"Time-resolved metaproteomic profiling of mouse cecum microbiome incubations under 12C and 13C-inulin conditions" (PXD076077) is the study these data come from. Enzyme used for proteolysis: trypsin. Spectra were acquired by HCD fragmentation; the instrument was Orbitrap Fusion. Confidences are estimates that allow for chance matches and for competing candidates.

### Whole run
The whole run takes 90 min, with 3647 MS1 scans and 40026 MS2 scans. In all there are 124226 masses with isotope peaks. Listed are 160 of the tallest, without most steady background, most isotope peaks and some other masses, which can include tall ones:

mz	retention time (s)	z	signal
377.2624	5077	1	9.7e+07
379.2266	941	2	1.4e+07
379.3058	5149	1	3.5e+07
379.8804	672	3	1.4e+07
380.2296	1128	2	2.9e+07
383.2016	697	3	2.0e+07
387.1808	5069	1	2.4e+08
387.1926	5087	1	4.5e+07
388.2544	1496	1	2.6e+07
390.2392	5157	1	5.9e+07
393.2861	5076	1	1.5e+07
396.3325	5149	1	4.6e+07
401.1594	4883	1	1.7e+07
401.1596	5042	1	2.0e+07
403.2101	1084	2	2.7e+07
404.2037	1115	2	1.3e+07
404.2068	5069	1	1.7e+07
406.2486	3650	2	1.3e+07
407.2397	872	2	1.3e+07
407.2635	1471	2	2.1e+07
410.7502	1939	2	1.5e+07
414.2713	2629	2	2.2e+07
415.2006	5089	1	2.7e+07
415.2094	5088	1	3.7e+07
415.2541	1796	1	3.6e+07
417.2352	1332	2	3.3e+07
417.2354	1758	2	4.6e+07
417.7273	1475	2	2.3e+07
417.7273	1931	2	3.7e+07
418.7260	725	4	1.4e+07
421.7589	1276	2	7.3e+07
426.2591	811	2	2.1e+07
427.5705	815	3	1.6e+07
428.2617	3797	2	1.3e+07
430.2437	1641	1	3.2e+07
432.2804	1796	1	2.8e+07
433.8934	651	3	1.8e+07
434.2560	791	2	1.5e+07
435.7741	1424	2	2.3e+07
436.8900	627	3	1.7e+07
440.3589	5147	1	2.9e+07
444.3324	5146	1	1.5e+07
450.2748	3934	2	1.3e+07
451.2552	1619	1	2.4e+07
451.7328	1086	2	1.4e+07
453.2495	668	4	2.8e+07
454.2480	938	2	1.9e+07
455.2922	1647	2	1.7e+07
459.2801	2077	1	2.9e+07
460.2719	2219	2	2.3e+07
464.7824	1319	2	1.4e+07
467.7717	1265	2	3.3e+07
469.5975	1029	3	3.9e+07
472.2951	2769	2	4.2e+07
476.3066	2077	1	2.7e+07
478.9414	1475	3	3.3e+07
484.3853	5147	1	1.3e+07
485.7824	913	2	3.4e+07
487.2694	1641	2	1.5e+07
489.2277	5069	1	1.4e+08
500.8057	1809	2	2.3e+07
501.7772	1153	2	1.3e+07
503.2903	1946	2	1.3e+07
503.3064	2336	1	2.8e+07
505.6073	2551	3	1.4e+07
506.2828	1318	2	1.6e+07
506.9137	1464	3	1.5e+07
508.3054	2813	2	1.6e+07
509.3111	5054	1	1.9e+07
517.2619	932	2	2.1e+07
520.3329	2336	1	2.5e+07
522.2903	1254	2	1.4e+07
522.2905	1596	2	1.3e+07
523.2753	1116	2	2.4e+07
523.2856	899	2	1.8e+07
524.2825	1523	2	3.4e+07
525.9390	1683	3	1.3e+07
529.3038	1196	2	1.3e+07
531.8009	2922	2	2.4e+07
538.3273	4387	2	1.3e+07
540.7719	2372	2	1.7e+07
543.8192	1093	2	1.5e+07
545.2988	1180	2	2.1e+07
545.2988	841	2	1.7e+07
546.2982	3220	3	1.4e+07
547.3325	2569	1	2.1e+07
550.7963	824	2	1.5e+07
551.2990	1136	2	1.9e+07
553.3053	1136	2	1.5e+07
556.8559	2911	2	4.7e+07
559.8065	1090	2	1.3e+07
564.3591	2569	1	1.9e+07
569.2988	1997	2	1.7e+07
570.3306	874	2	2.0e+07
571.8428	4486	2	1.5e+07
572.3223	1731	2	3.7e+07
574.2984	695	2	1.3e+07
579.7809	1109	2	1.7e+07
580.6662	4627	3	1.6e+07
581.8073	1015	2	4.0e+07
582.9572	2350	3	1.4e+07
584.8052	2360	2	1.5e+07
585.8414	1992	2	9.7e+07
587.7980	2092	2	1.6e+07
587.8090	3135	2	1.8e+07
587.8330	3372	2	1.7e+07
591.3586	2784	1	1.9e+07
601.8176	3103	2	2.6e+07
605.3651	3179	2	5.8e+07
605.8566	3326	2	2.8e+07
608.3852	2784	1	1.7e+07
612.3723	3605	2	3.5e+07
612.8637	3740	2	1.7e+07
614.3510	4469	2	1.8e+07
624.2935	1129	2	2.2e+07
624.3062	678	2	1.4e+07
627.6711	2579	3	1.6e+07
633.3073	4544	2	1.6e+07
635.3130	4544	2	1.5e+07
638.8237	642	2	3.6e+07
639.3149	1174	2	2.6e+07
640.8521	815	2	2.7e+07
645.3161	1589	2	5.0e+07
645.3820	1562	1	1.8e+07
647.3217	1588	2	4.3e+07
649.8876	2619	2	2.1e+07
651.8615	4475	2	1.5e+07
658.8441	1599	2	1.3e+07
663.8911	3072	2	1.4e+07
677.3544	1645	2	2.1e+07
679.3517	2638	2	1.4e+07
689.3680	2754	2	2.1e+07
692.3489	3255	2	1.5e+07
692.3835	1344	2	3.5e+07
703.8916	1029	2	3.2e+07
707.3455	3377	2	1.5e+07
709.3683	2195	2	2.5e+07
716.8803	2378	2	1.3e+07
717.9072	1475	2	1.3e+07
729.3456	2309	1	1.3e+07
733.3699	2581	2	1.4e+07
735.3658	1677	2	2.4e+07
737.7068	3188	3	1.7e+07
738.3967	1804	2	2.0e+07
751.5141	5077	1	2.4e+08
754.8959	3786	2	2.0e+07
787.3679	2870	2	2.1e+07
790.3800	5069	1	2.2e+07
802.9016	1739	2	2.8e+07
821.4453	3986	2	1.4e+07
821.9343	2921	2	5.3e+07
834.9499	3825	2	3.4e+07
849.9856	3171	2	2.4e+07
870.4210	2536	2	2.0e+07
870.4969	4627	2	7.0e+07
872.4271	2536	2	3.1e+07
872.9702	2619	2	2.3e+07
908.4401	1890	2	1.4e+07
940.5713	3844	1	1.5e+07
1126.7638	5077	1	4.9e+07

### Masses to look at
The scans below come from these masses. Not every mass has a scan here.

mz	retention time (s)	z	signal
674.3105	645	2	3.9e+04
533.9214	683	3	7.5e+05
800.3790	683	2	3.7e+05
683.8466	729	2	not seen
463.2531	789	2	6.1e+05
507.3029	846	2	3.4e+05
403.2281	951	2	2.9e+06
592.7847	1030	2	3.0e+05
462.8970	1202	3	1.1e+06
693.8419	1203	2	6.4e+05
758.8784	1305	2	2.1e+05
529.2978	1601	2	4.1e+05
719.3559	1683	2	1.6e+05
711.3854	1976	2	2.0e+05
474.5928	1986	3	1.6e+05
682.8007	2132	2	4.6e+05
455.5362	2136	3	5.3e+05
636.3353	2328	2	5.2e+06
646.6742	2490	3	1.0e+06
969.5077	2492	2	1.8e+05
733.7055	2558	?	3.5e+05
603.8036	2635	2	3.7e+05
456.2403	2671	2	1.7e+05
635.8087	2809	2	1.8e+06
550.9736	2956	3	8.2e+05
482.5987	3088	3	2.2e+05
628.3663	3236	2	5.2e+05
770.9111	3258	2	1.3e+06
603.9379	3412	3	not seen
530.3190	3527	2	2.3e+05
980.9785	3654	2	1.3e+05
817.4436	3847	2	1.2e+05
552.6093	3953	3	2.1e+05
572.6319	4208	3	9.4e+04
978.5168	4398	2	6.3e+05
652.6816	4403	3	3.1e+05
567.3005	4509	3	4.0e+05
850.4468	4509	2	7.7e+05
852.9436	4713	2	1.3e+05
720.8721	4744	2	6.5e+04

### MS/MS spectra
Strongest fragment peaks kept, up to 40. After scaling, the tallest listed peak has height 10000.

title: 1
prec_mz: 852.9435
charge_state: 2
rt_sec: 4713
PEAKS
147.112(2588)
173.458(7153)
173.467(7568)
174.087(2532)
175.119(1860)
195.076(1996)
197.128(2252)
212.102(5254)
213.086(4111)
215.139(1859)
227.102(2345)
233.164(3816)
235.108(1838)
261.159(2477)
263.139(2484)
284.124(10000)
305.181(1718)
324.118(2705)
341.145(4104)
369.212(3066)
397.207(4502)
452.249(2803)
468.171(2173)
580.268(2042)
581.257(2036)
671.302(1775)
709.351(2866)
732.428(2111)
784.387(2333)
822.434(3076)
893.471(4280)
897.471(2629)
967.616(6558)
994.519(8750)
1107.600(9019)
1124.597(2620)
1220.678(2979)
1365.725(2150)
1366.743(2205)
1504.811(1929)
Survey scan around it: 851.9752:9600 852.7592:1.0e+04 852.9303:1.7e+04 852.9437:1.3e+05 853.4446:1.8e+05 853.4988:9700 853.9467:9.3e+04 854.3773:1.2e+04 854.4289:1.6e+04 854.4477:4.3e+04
Candidate: NSPDAILTAIEQFTGK, good
Annotation: 147.112 = y(1) | 174.087 = a(2) | 284.124 = int. PDA | 305.181 = y(3) | 397.207 = int. PDAI | 452.249 = y(4) | 468.171 = b(5)-NH3 | 580.268 = b(6)-H2O | 581.257 = b(6)-NH3 | 709.351 = y(6) | 822.434 = y(7) | 893.471 = y(8) | 994.519 = y(9) | 1107.600 = y(10) | 1220.678 = y(11)

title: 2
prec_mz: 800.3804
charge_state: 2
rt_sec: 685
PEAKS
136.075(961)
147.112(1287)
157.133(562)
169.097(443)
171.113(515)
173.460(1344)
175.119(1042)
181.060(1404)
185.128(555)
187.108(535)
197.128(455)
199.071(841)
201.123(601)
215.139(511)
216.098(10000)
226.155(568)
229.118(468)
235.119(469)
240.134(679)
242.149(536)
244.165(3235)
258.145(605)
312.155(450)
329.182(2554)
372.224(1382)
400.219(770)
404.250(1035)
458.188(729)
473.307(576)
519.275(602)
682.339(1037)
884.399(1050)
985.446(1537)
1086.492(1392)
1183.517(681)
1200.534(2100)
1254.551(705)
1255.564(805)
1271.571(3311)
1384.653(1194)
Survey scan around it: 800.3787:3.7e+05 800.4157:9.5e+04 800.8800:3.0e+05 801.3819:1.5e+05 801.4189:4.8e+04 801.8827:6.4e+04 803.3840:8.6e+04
Candidate: SQIANTTSDYDKEK, firm
Annotation: 136.075 = Imm-Y | 147.112 = y(1) | 157.133 = int. IA-CO | 185.128 = int. IA | 199.071 = b(2)-NH3 | 216.098 = b(2) | 242.149 = int. QI | 258.145 = y(2)-H2O | 312.155 = b(3)-NH3 | 329.182 = b(3) | 372.224 = a(4) | 400.219 = b(4) | 404.250 = y(3) | 519.275 = y(4) | 682.339 = y(5) | 884.399 = y(7) | 985.446 = y(8) | 1086.492 = y(9) | 1183.517 = y(10)-NH3 | 1200.534 = y(10) | 1254.551 = y(11)-NH3 | 1255.564 = y(11)-NH3 iso1 | 1271.571 = y(11) | 1384.653 = y(12)

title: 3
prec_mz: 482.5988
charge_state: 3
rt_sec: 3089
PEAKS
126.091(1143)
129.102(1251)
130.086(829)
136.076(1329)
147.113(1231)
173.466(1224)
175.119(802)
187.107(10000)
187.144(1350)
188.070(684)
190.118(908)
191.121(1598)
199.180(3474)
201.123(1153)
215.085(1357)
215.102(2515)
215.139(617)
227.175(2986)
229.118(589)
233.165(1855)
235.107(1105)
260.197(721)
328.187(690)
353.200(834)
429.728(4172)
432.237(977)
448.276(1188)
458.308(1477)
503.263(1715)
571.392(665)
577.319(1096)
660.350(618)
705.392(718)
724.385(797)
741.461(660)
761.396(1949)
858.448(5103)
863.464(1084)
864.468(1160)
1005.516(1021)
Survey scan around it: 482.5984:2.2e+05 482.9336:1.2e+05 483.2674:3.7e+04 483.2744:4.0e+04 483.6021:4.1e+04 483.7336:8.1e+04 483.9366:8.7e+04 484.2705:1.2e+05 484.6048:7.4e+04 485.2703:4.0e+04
Candidate: DVLLFPTMRPEK, firm
Annotation: 129.102 = y(1)-H2O | 130.086 = y(1)-NH3 | 147.113 = y(1) | 187.107 = y(3)++ | 199.180 = int. LL-CO | 215.102 = b(2) | 227.175 = int. LL | 328.187 = b(3) | 429.728 = y(7)++ | 503.263 = y(8)++ | 660.350 = y(5) | 761.396 = y(6) | 858.448 = y(7) | 1005.516 = y(8)

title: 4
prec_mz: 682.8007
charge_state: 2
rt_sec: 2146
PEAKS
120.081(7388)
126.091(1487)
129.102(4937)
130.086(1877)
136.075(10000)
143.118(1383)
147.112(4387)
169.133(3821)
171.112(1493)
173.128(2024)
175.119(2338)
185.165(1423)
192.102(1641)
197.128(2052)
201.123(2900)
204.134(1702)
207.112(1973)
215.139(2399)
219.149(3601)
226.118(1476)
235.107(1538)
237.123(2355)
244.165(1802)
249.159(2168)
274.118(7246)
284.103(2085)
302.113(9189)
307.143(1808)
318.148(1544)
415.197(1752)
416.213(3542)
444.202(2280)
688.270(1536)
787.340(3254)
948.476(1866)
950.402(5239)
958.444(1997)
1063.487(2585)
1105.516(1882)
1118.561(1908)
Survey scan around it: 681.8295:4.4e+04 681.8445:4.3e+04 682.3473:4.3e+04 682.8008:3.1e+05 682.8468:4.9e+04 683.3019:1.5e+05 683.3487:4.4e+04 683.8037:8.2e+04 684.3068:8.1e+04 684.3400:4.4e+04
Candidate: DWLYVEDHC[Carbamidomethyl]K, firm
Annotation: 129.102 = y(1)-H2O | 130.086 = y(1)-NH3 | 136.075 = Imm-Y | 147.112 = y(1) | 274.118 = a(2) | 284.103 = b(2)-H2O | 302.113 = b(2) | 307.143 = y(2) | 415.197 = b(3) | 444.202 = y(3) | 688.270 = y(5) | 787.340 = y(6) | 950.402 = y(7) | 1063.487 = y(8)

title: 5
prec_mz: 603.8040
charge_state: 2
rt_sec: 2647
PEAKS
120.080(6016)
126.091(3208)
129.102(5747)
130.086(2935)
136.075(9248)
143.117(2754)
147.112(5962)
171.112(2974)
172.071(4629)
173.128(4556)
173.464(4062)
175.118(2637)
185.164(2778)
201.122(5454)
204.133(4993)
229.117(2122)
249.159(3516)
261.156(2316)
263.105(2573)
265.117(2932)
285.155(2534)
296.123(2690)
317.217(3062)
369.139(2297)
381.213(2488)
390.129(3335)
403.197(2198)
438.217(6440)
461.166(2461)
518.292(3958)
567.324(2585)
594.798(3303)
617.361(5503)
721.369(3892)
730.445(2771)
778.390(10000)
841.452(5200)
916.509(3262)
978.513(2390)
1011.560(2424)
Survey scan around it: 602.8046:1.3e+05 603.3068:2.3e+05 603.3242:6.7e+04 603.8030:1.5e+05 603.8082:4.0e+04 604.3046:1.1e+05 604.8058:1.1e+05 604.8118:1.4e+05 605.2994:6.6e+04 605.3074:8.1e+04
Candidate: QEQLDEFLGK, good
Annotation: 120.080 = Imm-F | 129.102 = y(1)-H2O | 130.086 = y(1)-NH3 | 147.112 = y(1) | 204.133 = y(2) | 317.217 = y(3) | 369.139 = b(3)-NH3 | 594.798 = precursor-H2O++

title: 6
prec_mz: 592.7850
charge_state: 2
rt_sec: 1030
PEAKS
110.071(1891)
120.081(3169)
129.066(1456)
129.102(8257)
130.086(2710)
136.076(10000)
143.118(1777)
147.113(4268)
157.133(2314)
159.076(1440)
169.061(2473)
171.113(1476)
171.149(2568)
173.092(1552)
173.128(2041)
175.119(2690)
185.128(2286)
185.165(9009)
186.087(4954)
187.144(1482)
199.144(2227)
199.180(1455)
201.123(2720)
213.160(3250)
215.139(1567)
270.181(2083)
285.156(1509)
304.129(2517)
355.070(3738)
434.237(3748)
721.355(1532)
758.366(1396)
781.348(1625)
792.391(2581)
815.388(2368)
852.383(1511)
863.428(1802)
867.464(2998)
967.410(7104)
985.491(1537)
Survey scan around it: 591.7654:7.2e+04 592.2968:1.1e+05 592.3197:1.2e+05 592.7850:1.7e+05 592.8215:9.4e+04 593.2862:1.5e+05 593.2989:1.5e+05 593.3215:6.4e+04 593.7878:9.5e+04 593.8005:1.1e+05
Candidate: GTYAANLEM[Oxidation]AK, firm
Annotation: 129.102 = y(1)-H2O | 130.086 = y(1)-NH3 | 136.076 = Imm-Y | 147.113 = y(1) | 159.076 = b(2) | 201.123 = y(2)-NH3 | 304.129 = b(3)-H2O | 721.355 = y(6) | 792.391 = y(7) | 863.428 = y(8) | 967.410 = b(9)

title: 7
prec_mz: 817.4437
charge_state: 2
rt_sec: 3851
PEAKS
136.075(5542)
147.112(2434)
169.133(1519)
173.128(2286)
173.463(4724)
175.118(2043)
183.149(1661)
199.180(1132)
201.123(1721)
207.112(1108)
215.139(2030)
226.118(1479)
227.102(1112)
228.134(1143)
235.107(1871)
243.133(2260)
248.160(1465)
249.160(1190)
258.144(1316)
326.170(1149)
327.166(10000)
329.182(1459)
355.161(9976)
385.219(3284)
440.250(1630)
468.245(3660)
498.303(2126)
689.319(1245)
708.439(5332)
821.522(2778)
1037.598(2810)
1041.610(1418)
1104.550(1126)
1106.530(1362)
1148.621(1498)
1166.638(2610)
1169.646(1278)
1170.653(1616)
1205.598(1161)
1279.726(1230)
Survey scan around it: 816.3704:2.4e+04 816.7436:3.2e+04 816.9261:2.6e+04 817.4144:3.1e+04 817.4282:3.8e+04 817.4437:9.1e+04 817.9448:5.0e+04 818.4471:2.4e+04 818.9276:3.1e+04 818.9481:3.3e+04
Candidate: [Gln->pyro-Glu]-QSGVIETDLPILHTK, firm
Annotation: 147.112 = y(1) | 215.139 = int. IE-CO | 243.133 = int. IE | 248.160 = y(2) | 326.170 = int. DLP | 327.166 = a(4) | 355.161 = b(4) | 385.219 = y(3) | 440.250 = a(5) | 468.245 = b(5) | 498.303 = y(4) | 708.439 = y(6) | 821.522 = y(7) | 1037.598 = y(9) | 1148.621 = y(10)-H2O | 1166.638 = y(10) | 1279.726 = y(11)

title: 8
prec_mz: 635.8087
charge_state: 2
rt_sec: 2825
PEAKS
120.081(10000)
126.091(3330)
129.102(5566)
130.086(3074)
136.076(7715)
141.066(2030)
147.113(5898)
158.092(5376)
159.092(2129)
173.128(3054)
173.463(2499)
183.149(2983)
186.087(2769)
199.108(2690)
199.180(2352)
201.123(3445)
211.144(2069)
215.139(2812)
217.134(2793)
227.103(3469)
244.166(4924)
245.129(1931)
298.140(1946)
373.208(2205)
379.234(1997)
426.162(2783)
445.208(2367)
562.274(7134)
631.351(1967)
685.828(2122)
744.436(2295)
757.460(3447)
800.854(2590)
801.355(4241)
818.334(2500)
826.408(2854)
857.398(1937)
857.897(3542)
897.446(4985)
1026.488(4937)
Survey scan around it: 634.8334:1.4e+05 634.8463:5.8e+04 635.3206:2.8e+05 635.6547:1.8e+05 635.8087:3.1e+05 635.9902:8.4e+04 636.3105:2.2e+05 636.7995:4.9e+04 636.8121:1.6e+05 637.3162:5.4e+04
Candidate: FPEAFEQFQK, firm
Annotation: 120.081 = Imm-F | 129.102 = y(1)-H2O | 130.086 = y(1)-NH3 | 147.113 = y(1) | 217.134 = a(2) | 245.129 = b(2) | 298.140 = int. PEA | 445.208 = b(4) | 562.274 = y(9)++ | 826.408 = y(6) | 897.446 = y(7) | 1026.488 = y(8)

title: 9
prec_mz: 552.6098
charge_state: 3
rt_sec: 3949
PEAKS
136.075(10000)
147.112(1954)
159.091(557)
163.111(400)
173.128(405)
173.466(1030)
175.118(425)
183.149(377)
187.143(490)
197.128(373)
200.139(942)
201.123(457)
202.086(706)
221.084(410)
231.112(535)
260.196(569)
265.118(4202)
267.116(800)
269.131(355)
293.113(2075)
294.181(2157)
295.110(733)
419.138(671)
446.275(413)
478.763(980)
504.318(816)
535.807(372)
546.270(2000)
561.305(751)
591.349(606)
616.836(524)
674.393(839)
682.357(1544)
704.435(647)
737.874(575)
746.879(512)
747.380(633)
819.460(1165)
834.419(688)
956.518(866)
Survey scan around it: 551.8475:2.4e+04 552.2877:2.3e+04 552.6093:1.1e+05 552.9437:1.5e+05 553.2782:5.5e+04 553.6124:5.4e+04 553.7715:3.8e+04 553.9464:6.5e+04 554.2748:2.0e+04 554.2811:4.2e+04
Candidate: YEMYLHDLSPIFK, good
Annotation: 136.075 = Imm-Y | 147.112 = y(1) | 173.128 = int. LS-CO | 201.123 = int. LS | 265.118 = a(2) | 267.116 = int. MY-CO | 293.113 = b(2) | 294.181 = y(2) | 295.110 = int. MY | 478.763 = y(8)++ | 504.318 = y(4) | 591.349 = y(5) | 616.836 = y(10)++ | 682.357 = y(11)++ | 704.435 = y(6) | 737.874 = y(12)-H2O++ | 746.879 = y(12)++ | 747.380 = y(12)++ iso1 | 819.460 = y(7) | 956.518 = y(8)

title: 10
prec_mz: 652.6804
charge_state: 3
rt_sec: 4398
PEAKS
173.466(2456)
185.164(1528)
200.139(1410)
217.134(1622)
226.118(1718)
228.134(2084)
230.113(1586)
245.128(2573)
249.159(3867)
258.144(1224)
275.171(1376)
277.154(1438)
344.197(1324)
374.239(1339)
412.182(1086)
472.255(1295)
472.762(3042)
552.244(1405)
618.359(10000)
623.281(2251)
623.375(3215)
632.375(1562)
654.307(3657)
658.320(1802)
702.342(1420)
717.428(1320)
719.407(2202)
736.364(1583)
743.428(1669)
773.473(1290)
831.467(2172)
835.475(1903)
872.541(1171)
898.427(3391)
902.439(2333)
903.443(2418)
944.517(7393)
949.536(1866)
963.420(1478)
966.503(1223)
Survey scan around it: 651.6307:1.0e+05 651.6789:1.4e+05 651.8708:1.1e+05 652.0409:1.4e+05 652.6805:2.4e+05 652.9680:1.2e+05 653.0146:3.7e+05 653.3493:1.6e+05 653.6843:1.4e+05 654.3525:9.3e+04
Candidate: IYPGSFYALPQSPQLFK, good
Annotation: 249.159 = a(2) | 277.154 = b(2) | 472.762 = y(8)++ | 552.244 = int. PGSFY | 623.281 = int. PGSFYA | 632.375 = y(5) | 719.407 = y(6) | 944.517 = y(8)

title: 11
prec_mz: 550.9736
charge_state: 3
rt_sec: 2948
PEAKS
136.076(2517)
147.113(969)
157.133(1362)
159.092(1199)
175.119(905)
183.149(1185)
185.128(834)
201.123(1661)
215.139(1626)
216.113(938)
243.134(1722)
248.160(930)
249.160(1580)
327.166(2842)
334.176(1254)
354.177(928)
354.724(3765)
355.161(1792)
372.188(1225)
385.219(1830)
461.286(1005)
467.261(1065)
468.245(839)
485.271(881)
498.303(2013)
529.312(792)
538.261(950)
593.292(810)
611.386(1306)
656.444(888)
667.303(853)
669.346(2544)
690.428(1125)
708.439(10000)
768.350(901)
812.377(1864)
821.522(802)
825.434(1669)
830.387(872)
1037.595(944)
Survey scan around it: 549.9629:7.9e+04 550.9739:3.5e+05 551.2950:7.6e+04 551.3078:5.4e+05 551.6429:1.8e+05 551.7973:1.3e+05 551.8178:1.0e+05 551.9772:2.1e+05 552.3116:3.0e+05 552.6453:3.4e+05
Against scan 7, this peptide measures about 17.03 Da heavier. Recurring here: that scan's y(1), y(2), y(3), y(4), y(6), y(7) and y(9). Moved by the same mass: that scan's b(4) to 372.188, b(5) to 485.271.
Candidate: QSGVIETDLPILHTK, firm
Annotation: 147.113 = y(1) | 215.139 = int. IE-CO | 243.134 = int. IE | 248.160 = y(2) | 354.177 = b(4)-H2O | 354.724 = y(6)++ | 355.161 = b(4)-NH3 | 372.188 = b(4) | 385.219 = y(3) | 461.286 = int. PILH | 467.261 = b(5)-H2O | 468.245 = b(5)-NH3 | 485.271 = b(5) | 498.303 = y(4) | 611.386 = y(5) | 690.428 = y(6)-H2O | 708.439 = y(6) | 812.377 = b(8)-H2O | 821.522 = y(7) | 830.387 = b(8) | 1037.595 = y(9)

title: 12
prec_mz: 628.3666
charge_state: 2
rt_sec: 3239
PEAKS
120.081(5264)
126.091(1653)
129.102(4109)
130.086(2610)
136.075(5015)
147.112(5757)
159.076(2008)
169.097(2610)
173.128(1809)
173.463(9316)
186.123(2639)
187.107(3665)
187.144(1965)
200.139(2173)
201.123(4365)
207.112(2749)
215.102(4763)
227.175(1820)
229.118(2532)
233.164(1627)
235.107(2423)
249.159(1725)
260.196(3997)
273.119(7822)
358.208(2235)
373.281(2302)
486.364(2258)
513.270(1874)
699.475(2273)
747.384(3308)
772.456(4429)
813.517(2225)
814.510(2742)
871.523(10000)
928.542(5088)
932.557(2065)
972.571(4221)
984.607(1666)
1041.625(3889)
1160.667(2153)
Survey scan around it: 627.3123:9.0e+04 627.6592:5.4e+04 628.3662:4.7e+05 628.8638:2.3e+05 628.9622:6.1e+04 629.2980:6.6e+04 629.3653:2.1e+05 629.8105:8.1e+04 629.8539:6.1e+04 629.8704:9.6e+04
Candidate: VDLDNNVLLIK, firm
Annotation: 129.102 = y(1)-H2O | 130.086 = y(1)-NH3 | 147.112 = y(1) | 187.107 = a(2) | 215.102 = b(2) | 260.196 = y(2) | 373.281 = y(3) | 486.364 = y(4) | 699.475 = y(6) | 813.517 = y(7) | 928.542 = y(8) | 1041.625 = y(9)

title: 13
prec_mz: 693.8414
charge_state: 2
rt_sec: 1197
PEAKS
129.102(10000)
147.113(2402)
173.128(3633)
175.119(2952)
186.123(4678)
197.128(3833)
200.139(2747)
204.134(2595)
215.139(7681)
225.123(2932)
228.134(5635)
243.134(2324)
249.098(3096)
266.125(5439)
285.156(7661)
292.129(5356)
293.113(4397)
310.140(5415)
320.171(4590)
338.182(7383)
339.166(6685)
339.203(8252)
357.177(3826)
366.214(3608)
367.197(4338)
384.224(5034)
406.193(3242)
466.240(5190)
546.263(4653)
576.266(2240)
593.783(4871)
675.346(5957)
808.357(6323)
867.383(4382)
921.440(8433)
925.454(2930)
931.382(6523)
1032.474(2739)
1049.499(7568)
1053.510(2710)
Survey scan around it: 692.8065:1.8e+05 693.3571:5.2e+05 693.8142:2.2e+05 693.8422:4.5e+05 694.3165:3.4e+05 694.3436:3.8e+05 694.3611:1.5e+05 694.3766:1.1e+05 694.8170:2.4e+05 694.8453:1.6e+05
Candidate: SIHQIFDEQNR, firm
Annotation: 173.128 = a(2) | 175.119 = y(1) | 320.171 = b(3)-H2O | 338.182 = b(3) | 466.240 = b(4) | 546.263 = y(4) | 593.783 = y(9)++ | 808.357 = y(6) | 921.440 = y(7) | 1032.474 = y(8)-NH3 | 1049.499 = y(8)

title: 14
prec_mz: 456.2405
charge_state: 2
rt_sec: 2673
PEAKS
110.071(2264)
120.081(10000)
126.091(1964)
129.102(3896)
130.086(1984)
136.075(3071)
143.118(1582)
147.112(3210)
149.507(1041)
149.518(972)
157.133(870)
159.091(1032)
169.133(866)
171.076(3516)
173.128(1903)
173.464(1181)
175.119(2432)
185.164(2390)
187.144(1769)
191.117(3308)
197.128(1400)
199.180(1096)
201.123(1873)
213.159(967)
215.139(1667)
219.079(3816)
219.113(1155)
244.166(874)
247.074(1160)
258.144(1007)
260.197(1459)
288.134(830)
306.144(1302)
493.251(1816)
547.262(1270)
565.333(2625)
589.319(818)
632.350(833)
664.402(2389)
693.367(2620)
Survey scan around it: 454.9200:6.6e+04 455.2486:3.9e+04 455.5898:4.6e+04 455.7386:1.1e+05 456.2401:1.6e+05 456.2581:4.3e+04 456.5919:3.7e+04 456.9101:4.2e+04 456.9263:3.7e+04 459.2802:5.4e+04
Candidate: AFSLFGNR, tentative
Annotation: 120.081 = Imm-F | 175.119 = y(1) | 191.117 = a(2) | 219.113 = b(2) | 288.134 = b(3)-H2O | 306.144 = b(3) | 493.251 = y(4) | 693.367 = y(6)

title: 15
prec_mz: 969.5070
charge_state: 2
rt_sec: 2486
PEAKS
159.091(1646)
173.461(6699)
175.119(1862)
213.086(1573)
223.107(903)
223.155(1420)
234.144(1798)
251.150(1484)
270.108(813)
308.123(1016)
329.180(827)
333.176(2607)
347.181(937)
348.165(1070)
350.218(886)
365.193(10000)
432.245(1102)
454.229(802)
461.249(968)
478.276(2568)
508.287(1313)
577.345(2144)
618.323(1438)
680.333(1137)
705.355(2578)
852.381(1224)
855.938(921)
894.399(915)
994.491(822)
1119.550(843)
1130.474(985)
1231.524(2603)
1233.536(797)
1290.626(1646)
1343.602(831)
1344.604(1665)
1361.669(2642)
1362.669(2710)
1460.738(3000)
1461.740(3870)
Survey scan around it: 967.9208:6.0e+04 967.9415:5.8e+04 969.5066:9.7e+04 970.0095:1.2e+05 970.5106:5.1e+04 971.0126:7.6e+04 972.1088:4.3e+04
Candidate: LNHIVANEQTISWVGEK, firm
Annotation: 159.091 = Imm-W | 223.155 = int. HI-CO | 251.150 = int. HI | 333.176 = y(3) | 347.181 = b(3)-H2O | 348.165 = b(3)-NH3 | 350.218 = int. HIV | 365.193 = b(3) | 432.245 = y(4) | 461.249 = b(4)-NH3 | 478.276 = b(4) | 577.345 = b(5) | 618.323 = y(5) | 705.355 = y(6) | 855.938 = y(15)++ | 1290.626 = y(11) | 1361.669 = y(12) | 1362.669 = y(12) iso1 | 1460.738 = y(13) | 1461.740 = y(13) iso1

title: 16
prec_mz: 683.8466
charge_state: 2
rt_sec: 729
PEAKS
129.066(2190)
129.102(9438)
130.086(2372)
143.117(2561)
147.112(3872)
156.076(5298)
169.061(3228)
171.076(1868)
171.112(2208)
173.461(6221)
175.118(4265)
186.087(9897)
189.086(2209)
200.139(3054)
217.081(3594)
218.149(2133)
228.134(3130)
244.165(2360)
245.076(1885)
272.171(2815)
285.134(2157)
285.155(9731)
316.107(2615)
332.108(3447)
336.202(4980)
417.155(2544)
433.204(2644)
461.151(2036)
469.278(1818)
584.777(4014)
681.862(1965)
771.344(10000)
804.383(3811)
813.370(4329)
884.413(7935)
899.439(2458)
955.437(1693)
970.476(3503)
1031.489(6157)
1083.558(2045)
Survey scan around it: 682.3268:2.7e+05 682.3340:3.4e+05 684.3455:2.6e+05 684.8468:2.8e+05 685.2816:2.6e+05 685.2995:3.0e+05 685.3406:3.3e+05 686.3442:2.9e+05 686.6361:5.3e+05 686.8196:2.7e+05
Candidate: VVHFAAESHVDR, good
Annotation: 175.118 = y(1) | 336.202 = b(3) | 584.777 = y(10)++ | 884.413 = y(8) | 1031.489 = y(9)

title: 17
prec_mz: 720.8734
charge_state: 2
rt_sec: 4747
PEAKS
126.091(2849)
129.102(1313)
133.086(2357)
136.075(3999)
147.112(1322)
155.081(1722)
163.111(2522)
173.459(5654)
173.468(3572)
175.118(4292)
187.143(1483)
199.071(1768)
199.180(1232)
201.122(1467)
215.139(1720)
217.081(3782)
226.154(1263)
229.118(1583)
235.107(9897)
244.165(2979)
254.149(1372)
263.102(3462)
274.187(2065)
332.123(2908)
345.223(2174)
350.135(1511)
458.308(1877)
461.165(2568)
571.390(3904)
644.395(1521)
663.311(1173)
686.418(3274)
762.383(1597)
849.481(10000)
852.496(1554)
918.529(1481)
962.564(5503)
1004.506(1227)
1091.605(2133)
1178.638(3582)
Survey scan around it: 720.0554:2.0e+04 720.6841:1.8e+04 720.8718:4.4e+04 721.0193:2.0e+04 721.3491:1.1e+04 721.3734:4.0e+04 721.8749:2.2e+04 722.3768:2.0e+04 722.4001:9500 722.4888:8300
Candidate: DFSEIYDLLAVR, firm
Annotation: 136.075 = Imm-Y | 175.118 = y(1) | 199.071 = int. SE-H2O | 201.122 = int. DL-CO | 217.081 = int. SE | 229.118 = int. DL | 235.107 = a(2) | 263.102 = b(2) | 274.187 = y(2) | 332.123 = b(3)-H2O | 345.223 = y(3) | 350.135 = b(3) | 458.308 = y(4) | 461.165 = b(4)-H2O | 571.390 = y(5) | 686.418 = y(6) | 849.481 = y(7) | 962.564 = y(8) | 1091.605 = y(9) | 1178.638 = y(10)

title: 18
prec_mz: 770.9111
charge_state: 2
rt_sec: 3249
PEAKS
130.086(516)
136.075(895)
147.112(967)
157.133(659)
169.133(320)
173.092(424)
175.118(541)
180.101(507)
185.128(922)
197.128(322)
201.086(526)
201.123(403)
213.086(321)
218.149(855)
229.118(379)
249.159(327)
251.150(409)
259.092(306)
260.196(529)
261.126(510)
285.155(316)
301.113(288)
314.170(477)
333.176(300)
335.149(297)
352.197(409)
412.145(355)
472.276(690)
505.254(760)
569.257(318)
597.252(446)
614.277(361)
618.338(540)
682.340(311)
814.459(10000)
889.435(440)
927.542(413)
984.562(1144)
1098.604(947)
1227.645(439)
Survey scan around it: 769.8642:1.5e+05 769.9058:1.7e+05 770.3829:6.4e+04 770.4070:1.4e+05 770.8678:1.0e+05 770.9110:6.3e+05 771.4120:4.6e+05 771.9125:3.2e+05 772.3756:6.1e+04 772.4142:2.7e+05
Candidate: LAEENGIPVLGIC[Carbamidomethyl]R, firm
Annotation: 157.133 = a(2) | 169.133 = int. PV-CO | 173.092 = int. AE-CO | 175.118 = y(1) | 185.128 = b(2) | 197.128 = int. PV | 201.086 = int. AE | 259.092 = int. EE | 285.155 = int. NGI | 301.113 = int. ENG | 314.170 = b(3) | 335.149 = y(2) | 505.254 = y(4) | 597.252 = b(6)-NH3 | 614.277 = b(6) | 618.338 = y(5) | 814.459 = y(7) | 927.542 = y(8) | 984.562 = y(9) | 1098.604 = y(10) | 1227.645 = y(11)

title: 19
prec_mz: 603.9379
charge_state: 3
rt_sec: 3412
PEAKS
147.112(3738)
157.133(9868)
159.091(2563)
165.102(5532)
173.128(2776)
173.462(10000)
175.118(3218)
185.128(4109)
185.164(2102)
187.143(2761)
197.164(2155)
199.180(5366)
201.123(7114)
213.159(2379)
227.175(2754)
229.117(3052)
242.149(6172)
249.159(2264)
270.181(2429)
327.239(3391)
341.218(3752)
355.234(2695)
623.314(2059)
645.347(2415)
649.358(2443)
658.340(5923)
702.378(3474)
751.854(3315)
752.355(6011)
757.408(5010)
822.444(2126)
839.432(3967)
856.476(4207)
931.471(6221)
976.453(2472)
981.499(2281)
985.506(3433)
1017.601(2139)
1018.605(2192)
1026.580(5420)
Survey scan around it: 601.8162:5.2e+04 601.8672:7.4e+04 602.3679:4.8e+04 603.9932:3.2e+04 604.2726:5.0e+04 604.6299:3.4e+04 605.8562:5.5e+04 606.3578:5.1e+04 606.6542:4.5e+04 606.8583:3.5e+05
Candidate: FC[Carbamidomethyl]SGADFWHVEGLER, good
Annotation: 159.091 = Imm-W | 175.118 = y(1) | 702.378 = y(6) | 751.854 = y(13)++ | 752.355 = y(13)++ iso1 | 839.432 = y(7)

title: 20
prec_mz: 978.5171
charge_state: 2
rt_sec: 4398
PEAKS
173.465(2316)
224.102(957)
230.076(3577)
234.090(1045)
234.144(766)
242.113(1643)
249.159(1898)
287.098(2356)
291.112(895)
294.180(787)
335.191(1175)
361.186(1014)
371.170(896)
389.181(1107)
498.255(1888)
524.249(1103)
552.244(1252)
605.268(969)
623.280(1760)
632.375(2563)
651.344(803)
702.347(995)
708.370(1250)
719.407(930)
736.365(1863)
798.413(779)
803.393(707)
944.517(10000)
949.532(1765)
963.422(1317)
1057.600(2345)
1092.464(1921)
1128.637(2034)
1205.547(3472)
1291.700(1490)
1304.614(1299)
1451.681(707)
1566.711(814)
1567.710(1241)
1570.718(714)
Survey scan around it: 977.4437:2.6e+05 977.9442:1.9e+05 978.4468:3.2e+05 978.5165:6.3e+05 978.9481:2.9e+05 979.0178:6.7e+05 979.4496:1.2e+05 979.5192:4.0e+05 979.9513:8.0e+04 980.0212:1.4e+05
The same neutral mass as scan 10, in a different charge state and at about the same time. The peaks in common include that scan's y(5), y(6) and y(8).
Candidate: IYPGSFYALPQSPQLFK, good
Annotation: 224.102 = int. PGS-H2O | 242.113 = int. PGS | 249.159 = a(2) | 294.180 = y(2) | 389.181 = int. PGSF | 552.244 = int. PGSFY | 623.280 = int. PGSFYA | 632.375 = y(5) | 651.344 = int. PQSPQL | 719.407 = y(6) | 944.517 = y(8) | 1057.600 = y(9) | 1128.637 = y(10) | 1291.700 = y(11)

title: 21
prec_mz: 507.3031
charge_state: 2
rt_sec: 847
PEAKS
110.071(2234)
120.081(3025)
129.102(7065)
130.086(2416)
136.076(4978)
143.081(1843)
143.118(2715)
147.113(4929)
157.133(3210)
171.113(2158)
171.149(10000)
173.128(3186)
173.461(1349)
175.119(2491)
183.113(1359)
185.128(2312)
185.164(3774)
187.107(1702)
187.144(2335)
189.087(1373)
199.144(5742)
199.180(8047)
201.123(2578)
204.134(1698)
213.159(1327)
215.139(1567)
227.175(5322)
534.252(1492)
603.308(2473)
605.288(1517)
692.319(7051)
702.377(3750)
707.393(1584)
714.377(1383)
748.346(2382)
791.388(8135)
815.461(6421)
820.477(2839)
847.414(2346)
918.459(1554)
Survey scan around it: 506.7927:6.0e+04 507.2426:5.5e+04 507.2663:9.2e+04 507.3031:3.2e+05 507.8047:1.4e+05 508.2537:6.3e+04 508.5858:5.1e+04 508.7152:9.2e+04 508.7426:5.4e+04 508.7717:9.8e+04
Candidate: VVIVQEAQK, firm
Annotation: 129.102 = y(1)-H2O | 130.086 = y(1)-NH3 | 147.113 = y(1) | 171.149 = a(2) | 199.144 = b(2) | 603.308 = y(5) | 702.377 = y(6) | 815.461 = y(7)

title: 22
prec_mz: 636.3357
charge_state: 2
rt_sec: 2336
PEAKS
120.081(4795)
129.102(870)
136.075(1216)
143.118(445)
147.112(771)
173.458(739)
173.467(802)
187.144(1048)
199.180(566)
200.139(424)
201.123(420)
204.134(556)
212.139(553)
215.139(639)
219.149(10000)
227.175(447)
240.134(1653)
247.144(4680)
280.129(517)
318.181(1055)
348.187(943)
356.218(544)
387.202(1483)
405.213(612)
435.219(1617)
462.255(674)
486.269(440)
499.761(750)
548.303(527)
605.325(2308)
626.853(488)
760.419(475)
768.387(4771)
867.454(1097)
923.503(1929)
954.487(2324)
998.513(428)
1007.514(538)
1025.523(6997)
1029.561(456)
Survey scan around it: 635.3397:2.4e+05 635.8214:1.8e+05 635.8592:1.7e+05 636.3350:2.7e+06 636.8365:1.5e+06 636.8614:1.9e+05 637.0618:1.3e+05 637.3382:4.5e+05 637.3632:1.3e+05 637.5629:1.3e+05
Candidate: FVSSKEIYNGK, fair
Annotation: 120.081 = Imm-F | 129.102 = y(1)-H2O | 136.075 = Imm-Y | 147.112 = y(1) | 204.134 = y(2) | 219.149 = a(2) | 247.144 = b(2) | 954.487 = b(8) | 1007.514 = y(9)-H2O | 1025.523 = y(9)

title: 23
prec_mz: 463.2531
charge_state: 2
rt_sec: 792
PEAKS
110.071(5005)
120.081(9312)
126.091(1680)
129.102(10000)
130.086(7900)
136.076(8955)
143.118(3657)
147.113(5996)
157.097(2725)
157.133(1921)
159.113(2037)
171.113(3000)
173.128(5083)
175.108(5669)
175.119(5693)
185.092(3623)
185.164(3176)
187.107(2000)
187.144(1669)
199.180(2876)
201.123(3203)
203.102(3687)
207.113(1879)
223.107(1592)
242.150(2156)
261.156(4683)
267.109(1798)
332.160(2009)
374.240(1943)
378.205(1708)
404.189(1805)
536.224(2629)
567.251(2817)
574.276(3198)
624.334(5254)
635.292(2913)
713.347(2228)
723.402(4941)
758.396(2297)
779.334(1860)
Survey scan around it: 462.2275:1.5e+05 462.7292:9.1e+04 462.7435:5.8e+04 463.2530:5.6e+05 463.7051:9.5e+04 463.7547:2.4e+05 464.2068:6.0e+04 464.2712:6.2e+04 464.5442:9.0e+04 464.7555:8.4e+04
Candidate: TTVSYINK, firm
Annotation: 129.102 = y(1)-H2O | 130.086 = y(1)-NH3 | 136.076 = Imm-Y | 147.113 = y(1) | 175.108 = a(2) | 185.092 = b(2)-H2O | 203.102 = b(2) | 261.156 = y(2) | 374.240 = y(3) | 624.334 = y(5) | 723.402 = y(6)

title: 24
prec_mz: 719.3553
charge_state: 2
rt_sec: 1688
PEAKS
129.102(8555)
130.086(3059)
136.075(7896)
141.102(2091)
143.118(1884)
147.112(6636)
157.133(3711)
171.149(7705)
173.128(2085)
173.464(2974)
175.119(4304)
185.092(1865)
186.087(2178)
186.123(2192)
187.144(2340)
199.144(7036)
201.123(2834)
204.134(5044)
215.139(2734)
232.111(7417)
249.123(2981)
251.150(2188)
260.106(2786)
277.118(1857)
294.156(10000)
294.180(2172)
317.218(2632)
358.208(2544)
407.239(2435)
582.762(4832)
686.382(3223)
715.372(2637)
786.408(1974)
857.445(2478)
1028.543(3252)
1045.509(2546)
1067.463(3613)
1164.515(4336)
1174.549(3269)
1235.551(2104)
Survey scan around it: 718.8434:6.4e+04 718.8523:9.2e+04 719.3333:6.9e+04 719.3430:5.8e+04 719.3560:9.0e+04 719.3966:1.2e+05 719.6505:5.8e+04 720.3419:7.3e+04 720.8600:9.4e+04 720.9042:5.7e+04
Candidate: FESM[Oxidation]QIGLASPNK, good
Annotation: 129.102 = y(1)-H2O | 130.086 = y(1)-NH3 | 147.112 = y(1) | 249.123 = a(2) | 277.118 = b(2) | 358.208 = y(3) | 686.382 = y(7)

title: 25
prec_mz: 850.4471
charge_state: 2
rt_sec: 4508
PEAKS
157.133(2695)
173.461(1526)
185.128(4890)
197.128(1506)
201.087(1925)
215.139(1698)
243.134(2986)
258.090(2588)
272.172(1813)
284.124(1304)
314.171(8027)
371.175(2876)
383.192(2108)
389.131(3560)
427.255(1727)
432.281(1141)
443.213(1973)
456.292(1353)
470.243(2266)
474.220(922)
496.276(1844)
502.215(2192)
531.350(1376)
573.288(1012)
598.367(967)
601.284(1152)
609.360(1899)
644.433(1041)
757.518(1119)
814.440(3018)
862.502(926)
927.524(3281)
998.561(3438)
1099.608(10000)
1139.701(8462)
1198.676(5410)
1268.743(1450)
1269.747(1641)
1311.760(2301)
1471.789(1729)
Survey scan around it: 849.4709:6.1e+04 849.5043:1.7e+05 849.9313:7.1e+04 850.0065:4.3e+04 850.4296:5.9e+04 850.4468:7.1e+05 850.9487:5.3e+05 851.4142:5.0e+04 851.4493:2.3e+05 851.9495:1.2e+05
Candidate: MPC[Carbamidomethyl]LVTALSELNVPR, firm
Annotation: 272.172 = y(2) | 371.175 = int. PC[Carbamidomethyl]L | 389.131 = b(3) | 470.243 = int. PC[Carbamidomethyl]LV | 474.220 = a(4) | 502.215 = b(4) | 573.288 = a(5) | 598.367 = y(5) | 601.284 = b(5) | 814.440 = y(7) | 927.524 = y(8) | 998.561 = y(9) | 1099.608 = y(10) | 1198.676 = y(11) | 1311.760 = y(12) | 1471.789 = y(13)

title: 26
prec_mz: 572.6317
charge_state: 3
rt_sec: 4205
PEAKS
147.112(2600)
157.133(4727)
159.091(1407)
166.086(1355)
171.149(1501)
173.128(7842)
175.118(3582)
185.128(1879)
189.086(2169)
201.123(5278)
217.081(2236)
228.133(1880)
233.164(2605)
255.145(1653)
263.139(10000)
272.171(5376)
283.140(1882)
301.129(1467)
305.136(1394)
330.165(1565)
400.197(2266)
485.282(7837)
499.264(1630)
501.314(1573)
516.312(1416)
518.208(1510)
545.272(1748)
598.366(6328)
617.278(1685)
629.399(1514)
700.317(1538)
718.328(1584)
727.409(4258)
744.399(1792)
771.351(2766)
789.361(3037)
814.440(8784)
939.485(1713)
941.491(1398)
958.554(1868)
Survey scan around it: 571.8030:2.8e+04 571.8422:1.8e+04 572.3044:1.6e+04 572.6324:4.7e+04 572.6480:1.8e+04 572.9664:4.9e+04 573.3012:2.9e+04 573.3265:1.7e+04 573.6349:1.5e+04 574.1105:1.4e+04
Relative to scan 25, this peptide measures about 15.99 Da heavier. The peaks in common include that scan's y(2), y(5) and y(7). Moved by the same mass: scan 25's b(4) to 518.208, b(5) to 617.278.
Candidate: M[Oxidation]PC[Carbamidomethyl]LVTALSELNVPR, firm
Annotation: 157.133 = int. AL-CO | 173.128 = int. VT-CO | 175.118 = y(1) | 185.128 = int. AL | 189.086 = int. SE-CO | 201.123 = int. VT | 217.081 = int. SE | 228.133 = int. LN | 255.145 = y(2)-NH3 | 272.171 = y(2) | 330.165 = int. LSE | 485.282 = y(4) | 518.208 = b(4) | 598.366 = y(5) | 617.278 = b(5) | 700.317 = b(6)-H2O | 718.328 = b(6) | 727.409 = y(6) | 771.351 = b(7)-H2O | 789.361 = b(7) | 814.440 = y(7)

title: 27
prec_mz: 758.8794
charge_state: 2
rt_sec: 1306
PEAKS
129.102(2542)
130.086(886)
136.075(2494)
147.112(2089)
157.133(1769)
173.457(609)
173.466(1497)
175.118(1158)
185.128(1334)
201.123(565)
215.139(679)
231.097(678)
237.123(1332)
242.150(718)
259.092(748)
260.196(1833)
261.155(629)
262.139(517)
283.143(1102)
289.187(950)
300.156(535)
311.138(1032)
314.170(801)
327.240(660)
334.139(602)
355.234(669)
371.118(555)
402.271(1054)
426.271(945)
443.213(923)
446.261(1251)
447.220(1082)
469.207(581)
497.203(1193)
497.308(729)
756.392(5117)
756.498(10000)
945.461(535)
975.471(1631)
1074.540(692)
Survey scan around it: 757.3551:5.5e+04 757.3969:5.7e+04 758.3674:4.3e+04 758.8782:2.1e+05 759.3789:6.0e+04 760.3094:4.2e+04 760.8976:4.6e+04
Candidate: unidentified

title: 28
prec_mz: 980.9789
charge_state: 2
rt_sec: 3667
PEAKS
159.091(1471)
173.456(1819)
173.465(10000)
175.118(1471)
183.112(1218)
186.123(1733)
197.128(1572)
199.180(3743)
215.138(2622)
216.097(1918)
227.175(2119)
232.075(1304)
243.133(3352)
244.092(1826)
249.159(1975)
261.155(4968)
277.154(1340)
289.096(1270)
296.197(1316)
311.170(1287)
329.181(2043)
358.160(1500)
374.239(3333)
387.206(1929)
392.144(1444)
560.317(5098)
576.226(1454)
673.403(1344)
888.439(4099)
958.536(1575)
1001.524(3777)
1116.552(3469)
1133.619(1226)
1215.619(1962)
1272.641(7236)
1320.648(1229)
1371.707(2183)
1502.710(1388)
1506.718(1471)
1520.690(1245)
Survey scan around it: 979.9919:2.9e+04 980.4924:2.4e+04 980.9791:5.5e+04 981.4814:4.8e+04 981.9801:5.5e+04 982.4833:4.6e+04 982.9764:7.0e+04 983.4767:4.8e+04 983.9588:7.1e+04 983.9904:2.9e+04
Candidate: ILC[Carbamidomethyl]AGENDEGDLIWINK at M+1, firm
Annotation: 159.091 = Imm-W | 199.180 = a(2) | 227.175 = b(2) | 261.155 = y(2) | 289.096 = int. C[Carbamidomethyl]AG | 374.239 = y(3) | 387.206 = b(3) | 560.317 = y(4) | 673.403 = y(5) | 958.536 = y(8) | 1502.710 = y(13)

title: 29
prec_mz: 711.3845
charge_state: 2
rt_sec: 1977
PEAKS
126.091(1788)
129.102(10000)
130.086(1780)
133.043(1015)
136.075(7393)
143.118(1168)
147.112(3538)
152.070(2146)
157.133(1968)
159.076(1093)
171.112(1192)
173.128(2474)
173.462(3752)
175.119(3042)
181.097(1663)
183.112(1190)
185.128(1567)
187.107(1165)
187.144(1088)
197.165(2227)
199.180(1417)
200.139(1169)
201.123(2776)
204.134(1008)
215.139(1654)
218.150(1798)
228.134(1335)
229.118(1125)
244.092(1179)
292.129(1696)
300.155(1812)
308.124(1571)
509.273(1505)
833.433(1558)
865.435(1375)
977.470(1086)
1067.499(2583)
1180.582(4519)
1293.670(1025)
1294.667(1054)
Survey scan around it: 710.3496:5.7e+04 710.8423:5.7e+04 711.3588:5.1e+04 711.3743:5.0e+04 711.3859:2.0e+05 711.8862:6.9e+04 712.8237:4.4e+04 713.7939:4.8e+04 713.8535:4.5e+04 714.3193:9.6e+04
Candidate: KILSDIQDGSFAK, firm
Annotation: 129.102 = y(1)-H2O | 130.086 = y(1)-NH3 | 147.112 = y(1) | 200.139 = y(2)-H2O | 201.123 = y(2)-NH3 | 218.150 = y(2) | 292.129 = int. GSF | 509.273 = y(5) | 865.435 = y(8) | 1067.499 = y(10) | 1180.582 = y(11) | 1293.670 = y(12) | 1294.667 = y(12) iso1

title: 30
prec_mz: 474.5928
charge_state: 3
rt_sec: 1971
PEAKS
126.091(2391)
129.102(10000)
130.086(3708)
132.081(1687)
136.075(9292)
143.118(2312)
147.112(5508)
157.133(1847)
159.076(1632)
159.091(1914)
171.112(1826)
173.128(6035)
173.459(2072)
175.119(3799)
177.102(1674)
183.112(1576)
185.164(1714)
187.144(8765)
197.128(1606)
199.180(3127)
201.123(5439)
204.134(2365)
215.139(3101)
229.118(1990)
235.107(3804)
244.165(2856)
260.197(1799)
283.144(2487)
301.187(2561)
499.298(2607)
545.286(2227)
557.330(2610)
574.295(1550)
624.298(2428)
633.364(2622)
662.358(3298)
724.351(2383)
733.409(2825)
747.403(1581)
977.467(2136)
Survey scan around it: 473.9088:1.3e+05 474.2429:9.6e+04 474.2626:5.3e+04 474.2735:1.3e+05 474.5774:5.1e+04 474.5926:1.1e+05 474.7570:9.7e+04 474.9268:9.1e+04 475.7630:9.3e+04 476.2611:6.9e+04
Candidate: KILSDIQDGSFAK, good
Annotation: 129.102 = y(1)-H2O | 130.086 = y(1)-NH3 | 147.112 = y(1) | 183.112 = y(3)++ | 201.123 = y(2)-NH3 | 557.330 = b(5) | 624.298 = y(6)

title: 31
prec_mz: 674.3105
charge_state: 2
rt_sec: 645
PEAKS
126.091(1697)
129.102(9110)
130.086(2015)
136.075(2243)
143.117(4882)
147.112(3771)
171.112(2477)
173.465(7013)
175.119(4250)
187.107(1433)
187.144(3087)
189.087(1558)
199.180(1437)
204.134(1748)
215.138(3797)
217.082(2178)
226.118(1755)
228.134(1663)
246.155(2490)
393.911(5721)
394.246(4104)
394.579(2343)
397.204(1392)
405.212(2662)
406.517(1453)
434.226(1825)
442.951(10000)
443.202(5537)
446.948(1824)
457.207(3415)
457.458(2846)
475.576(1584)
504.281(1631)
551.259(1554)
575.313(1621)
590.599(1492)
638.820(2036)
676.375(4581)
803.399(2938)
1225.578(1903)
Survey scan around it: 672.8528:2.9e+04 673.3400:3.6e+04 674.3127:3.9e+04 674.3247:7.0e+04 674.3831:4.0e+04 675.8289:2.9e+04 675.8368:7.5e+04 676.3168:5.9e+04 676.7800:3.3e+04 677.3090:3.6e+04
Candidate: TDNDVNNAVNSGK, firm
Annotation: 129.102 = y(1)-H2O | 130.086 = y(1)-NH3 | 147.112 = y(1) | 187.107 = y(2)-NH3 | 189.087 = a(2) | 204.134 = y(2) | 217.082 = b(2) | 405.212 = y(4) | 504.281 = y(5) | 575.313 = y(6) | 803.399 = y(8)

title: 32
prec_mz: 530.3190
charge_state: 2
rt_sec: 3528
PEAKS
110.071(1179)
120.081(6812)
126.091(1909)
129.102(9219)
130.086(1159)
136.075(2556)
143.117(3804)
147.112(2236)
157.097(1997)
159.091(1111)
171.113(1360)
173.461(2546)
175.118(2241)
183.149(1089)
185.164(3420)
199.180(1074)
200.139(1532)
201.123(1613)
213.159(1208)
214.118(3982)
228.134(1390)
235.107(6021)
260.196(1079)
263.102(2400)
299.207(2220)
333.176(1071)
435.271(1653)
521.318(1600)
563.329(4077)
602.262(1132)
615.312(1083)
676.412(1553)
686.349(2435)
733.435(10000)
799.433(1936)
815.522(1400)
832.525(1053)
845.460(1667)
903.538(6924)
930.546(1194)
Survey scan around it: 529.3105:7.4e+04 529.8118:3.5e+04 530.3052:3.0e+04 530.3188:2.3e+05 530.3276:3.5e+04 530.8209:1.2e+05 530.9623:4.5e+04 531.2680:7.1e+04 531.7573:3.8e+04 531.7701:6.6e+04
Candidate: GVGLGIQFLR, firm
Annotation: 120.081 = Imm-F | 129.102 = a(2) | 143.117 = int. GL-CO | 157.097 = b(2) | 171.113 = int. GL | 175.118 = y(1) | 214.118 = b(3) | 228.134 = int. GLG | 435.271 = y(3) | 563.329 = y(4) | 676.412 = y(5) | 733.435 = y(6) | 903.538 = y(8)

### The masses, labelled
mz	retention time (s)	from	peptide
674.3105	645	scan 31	TDNDVNNAVNSGK
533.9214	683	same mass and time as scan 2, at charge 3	SQIANTTSDYDKEK
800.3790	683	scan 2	SQIANTTSDYDKEK
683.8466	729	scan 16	VVHFAAESHVDR
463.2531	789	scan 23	TTVSYINK
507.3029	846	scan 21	VVIVQEAQK
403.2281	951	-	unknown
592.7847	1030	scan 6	GTYAANLEM[Oxidation]AK
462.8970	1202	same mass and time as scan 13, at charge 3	SIHQIFDEQNR
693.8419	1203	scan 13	SIHQIFDEQNR
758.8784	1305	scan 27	unknown
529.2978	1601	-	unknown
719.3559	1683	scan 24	FESM[Oxidation]QIGLASPNK
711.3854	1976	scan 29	KILSDIQDGSFAK
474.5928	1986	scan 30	KILSDIQDGSFAK
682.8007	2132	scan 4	DWLYVEDHC[Carbamidomethyl]K
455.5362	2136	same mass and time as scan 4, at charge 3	DWLYVEDHC[Carbamidomethyl]K
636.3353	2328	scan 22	FVSSKEIYNGK (uncertain)
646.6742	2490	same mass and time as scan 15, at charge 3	LNHIVANEQTISWVGEK
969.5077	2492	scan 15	LNHIVANEQTISWVGEK
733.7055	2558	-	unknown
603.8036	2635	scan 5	QEQLDEFLGK
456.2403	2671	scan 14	AFSLFGNR (only a guess)
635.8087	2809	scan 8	FPEAFEQFQK
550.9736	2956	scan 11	QSGVIETDLPILHTK
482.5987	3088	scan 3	DVLLFPTMRPEK
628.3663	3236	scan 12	VDLDNNVLLIK
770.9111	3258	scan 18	LAEENGIPVLGIC[Carbamidomethyl]R
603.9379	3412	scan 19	FC[Carbamidomethyl]SGADFWHVEGLER
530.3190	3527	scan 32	GVGLGIQFLR
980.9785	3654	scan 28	ILC[Carbamidomethyl]AGENDEGDLIWINK at M+1
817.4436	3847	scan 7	[Gln->pyro-Glu]-QSGVIETDLPILHTK
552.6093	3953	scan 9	YEMYLHDLSPIFK
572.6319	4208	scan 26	M[Oxidation]PC[Carbamidomethyl]LVTALSELNVPR
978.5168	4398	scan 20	IYPGSFYALPQSPQLFK
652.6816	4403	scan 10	IYPGSFYALPQSPQLFK
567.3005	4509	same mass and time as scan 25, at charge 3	MPC[Carbamidomethyl]LVTALSELNVPR
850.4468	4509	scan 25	MPC[Carbamidomethyl]LVTALSELNVPR
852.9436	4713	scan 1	NSPDAILTAIEQFTGK
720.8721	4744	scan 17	DFSEIYDLLAVR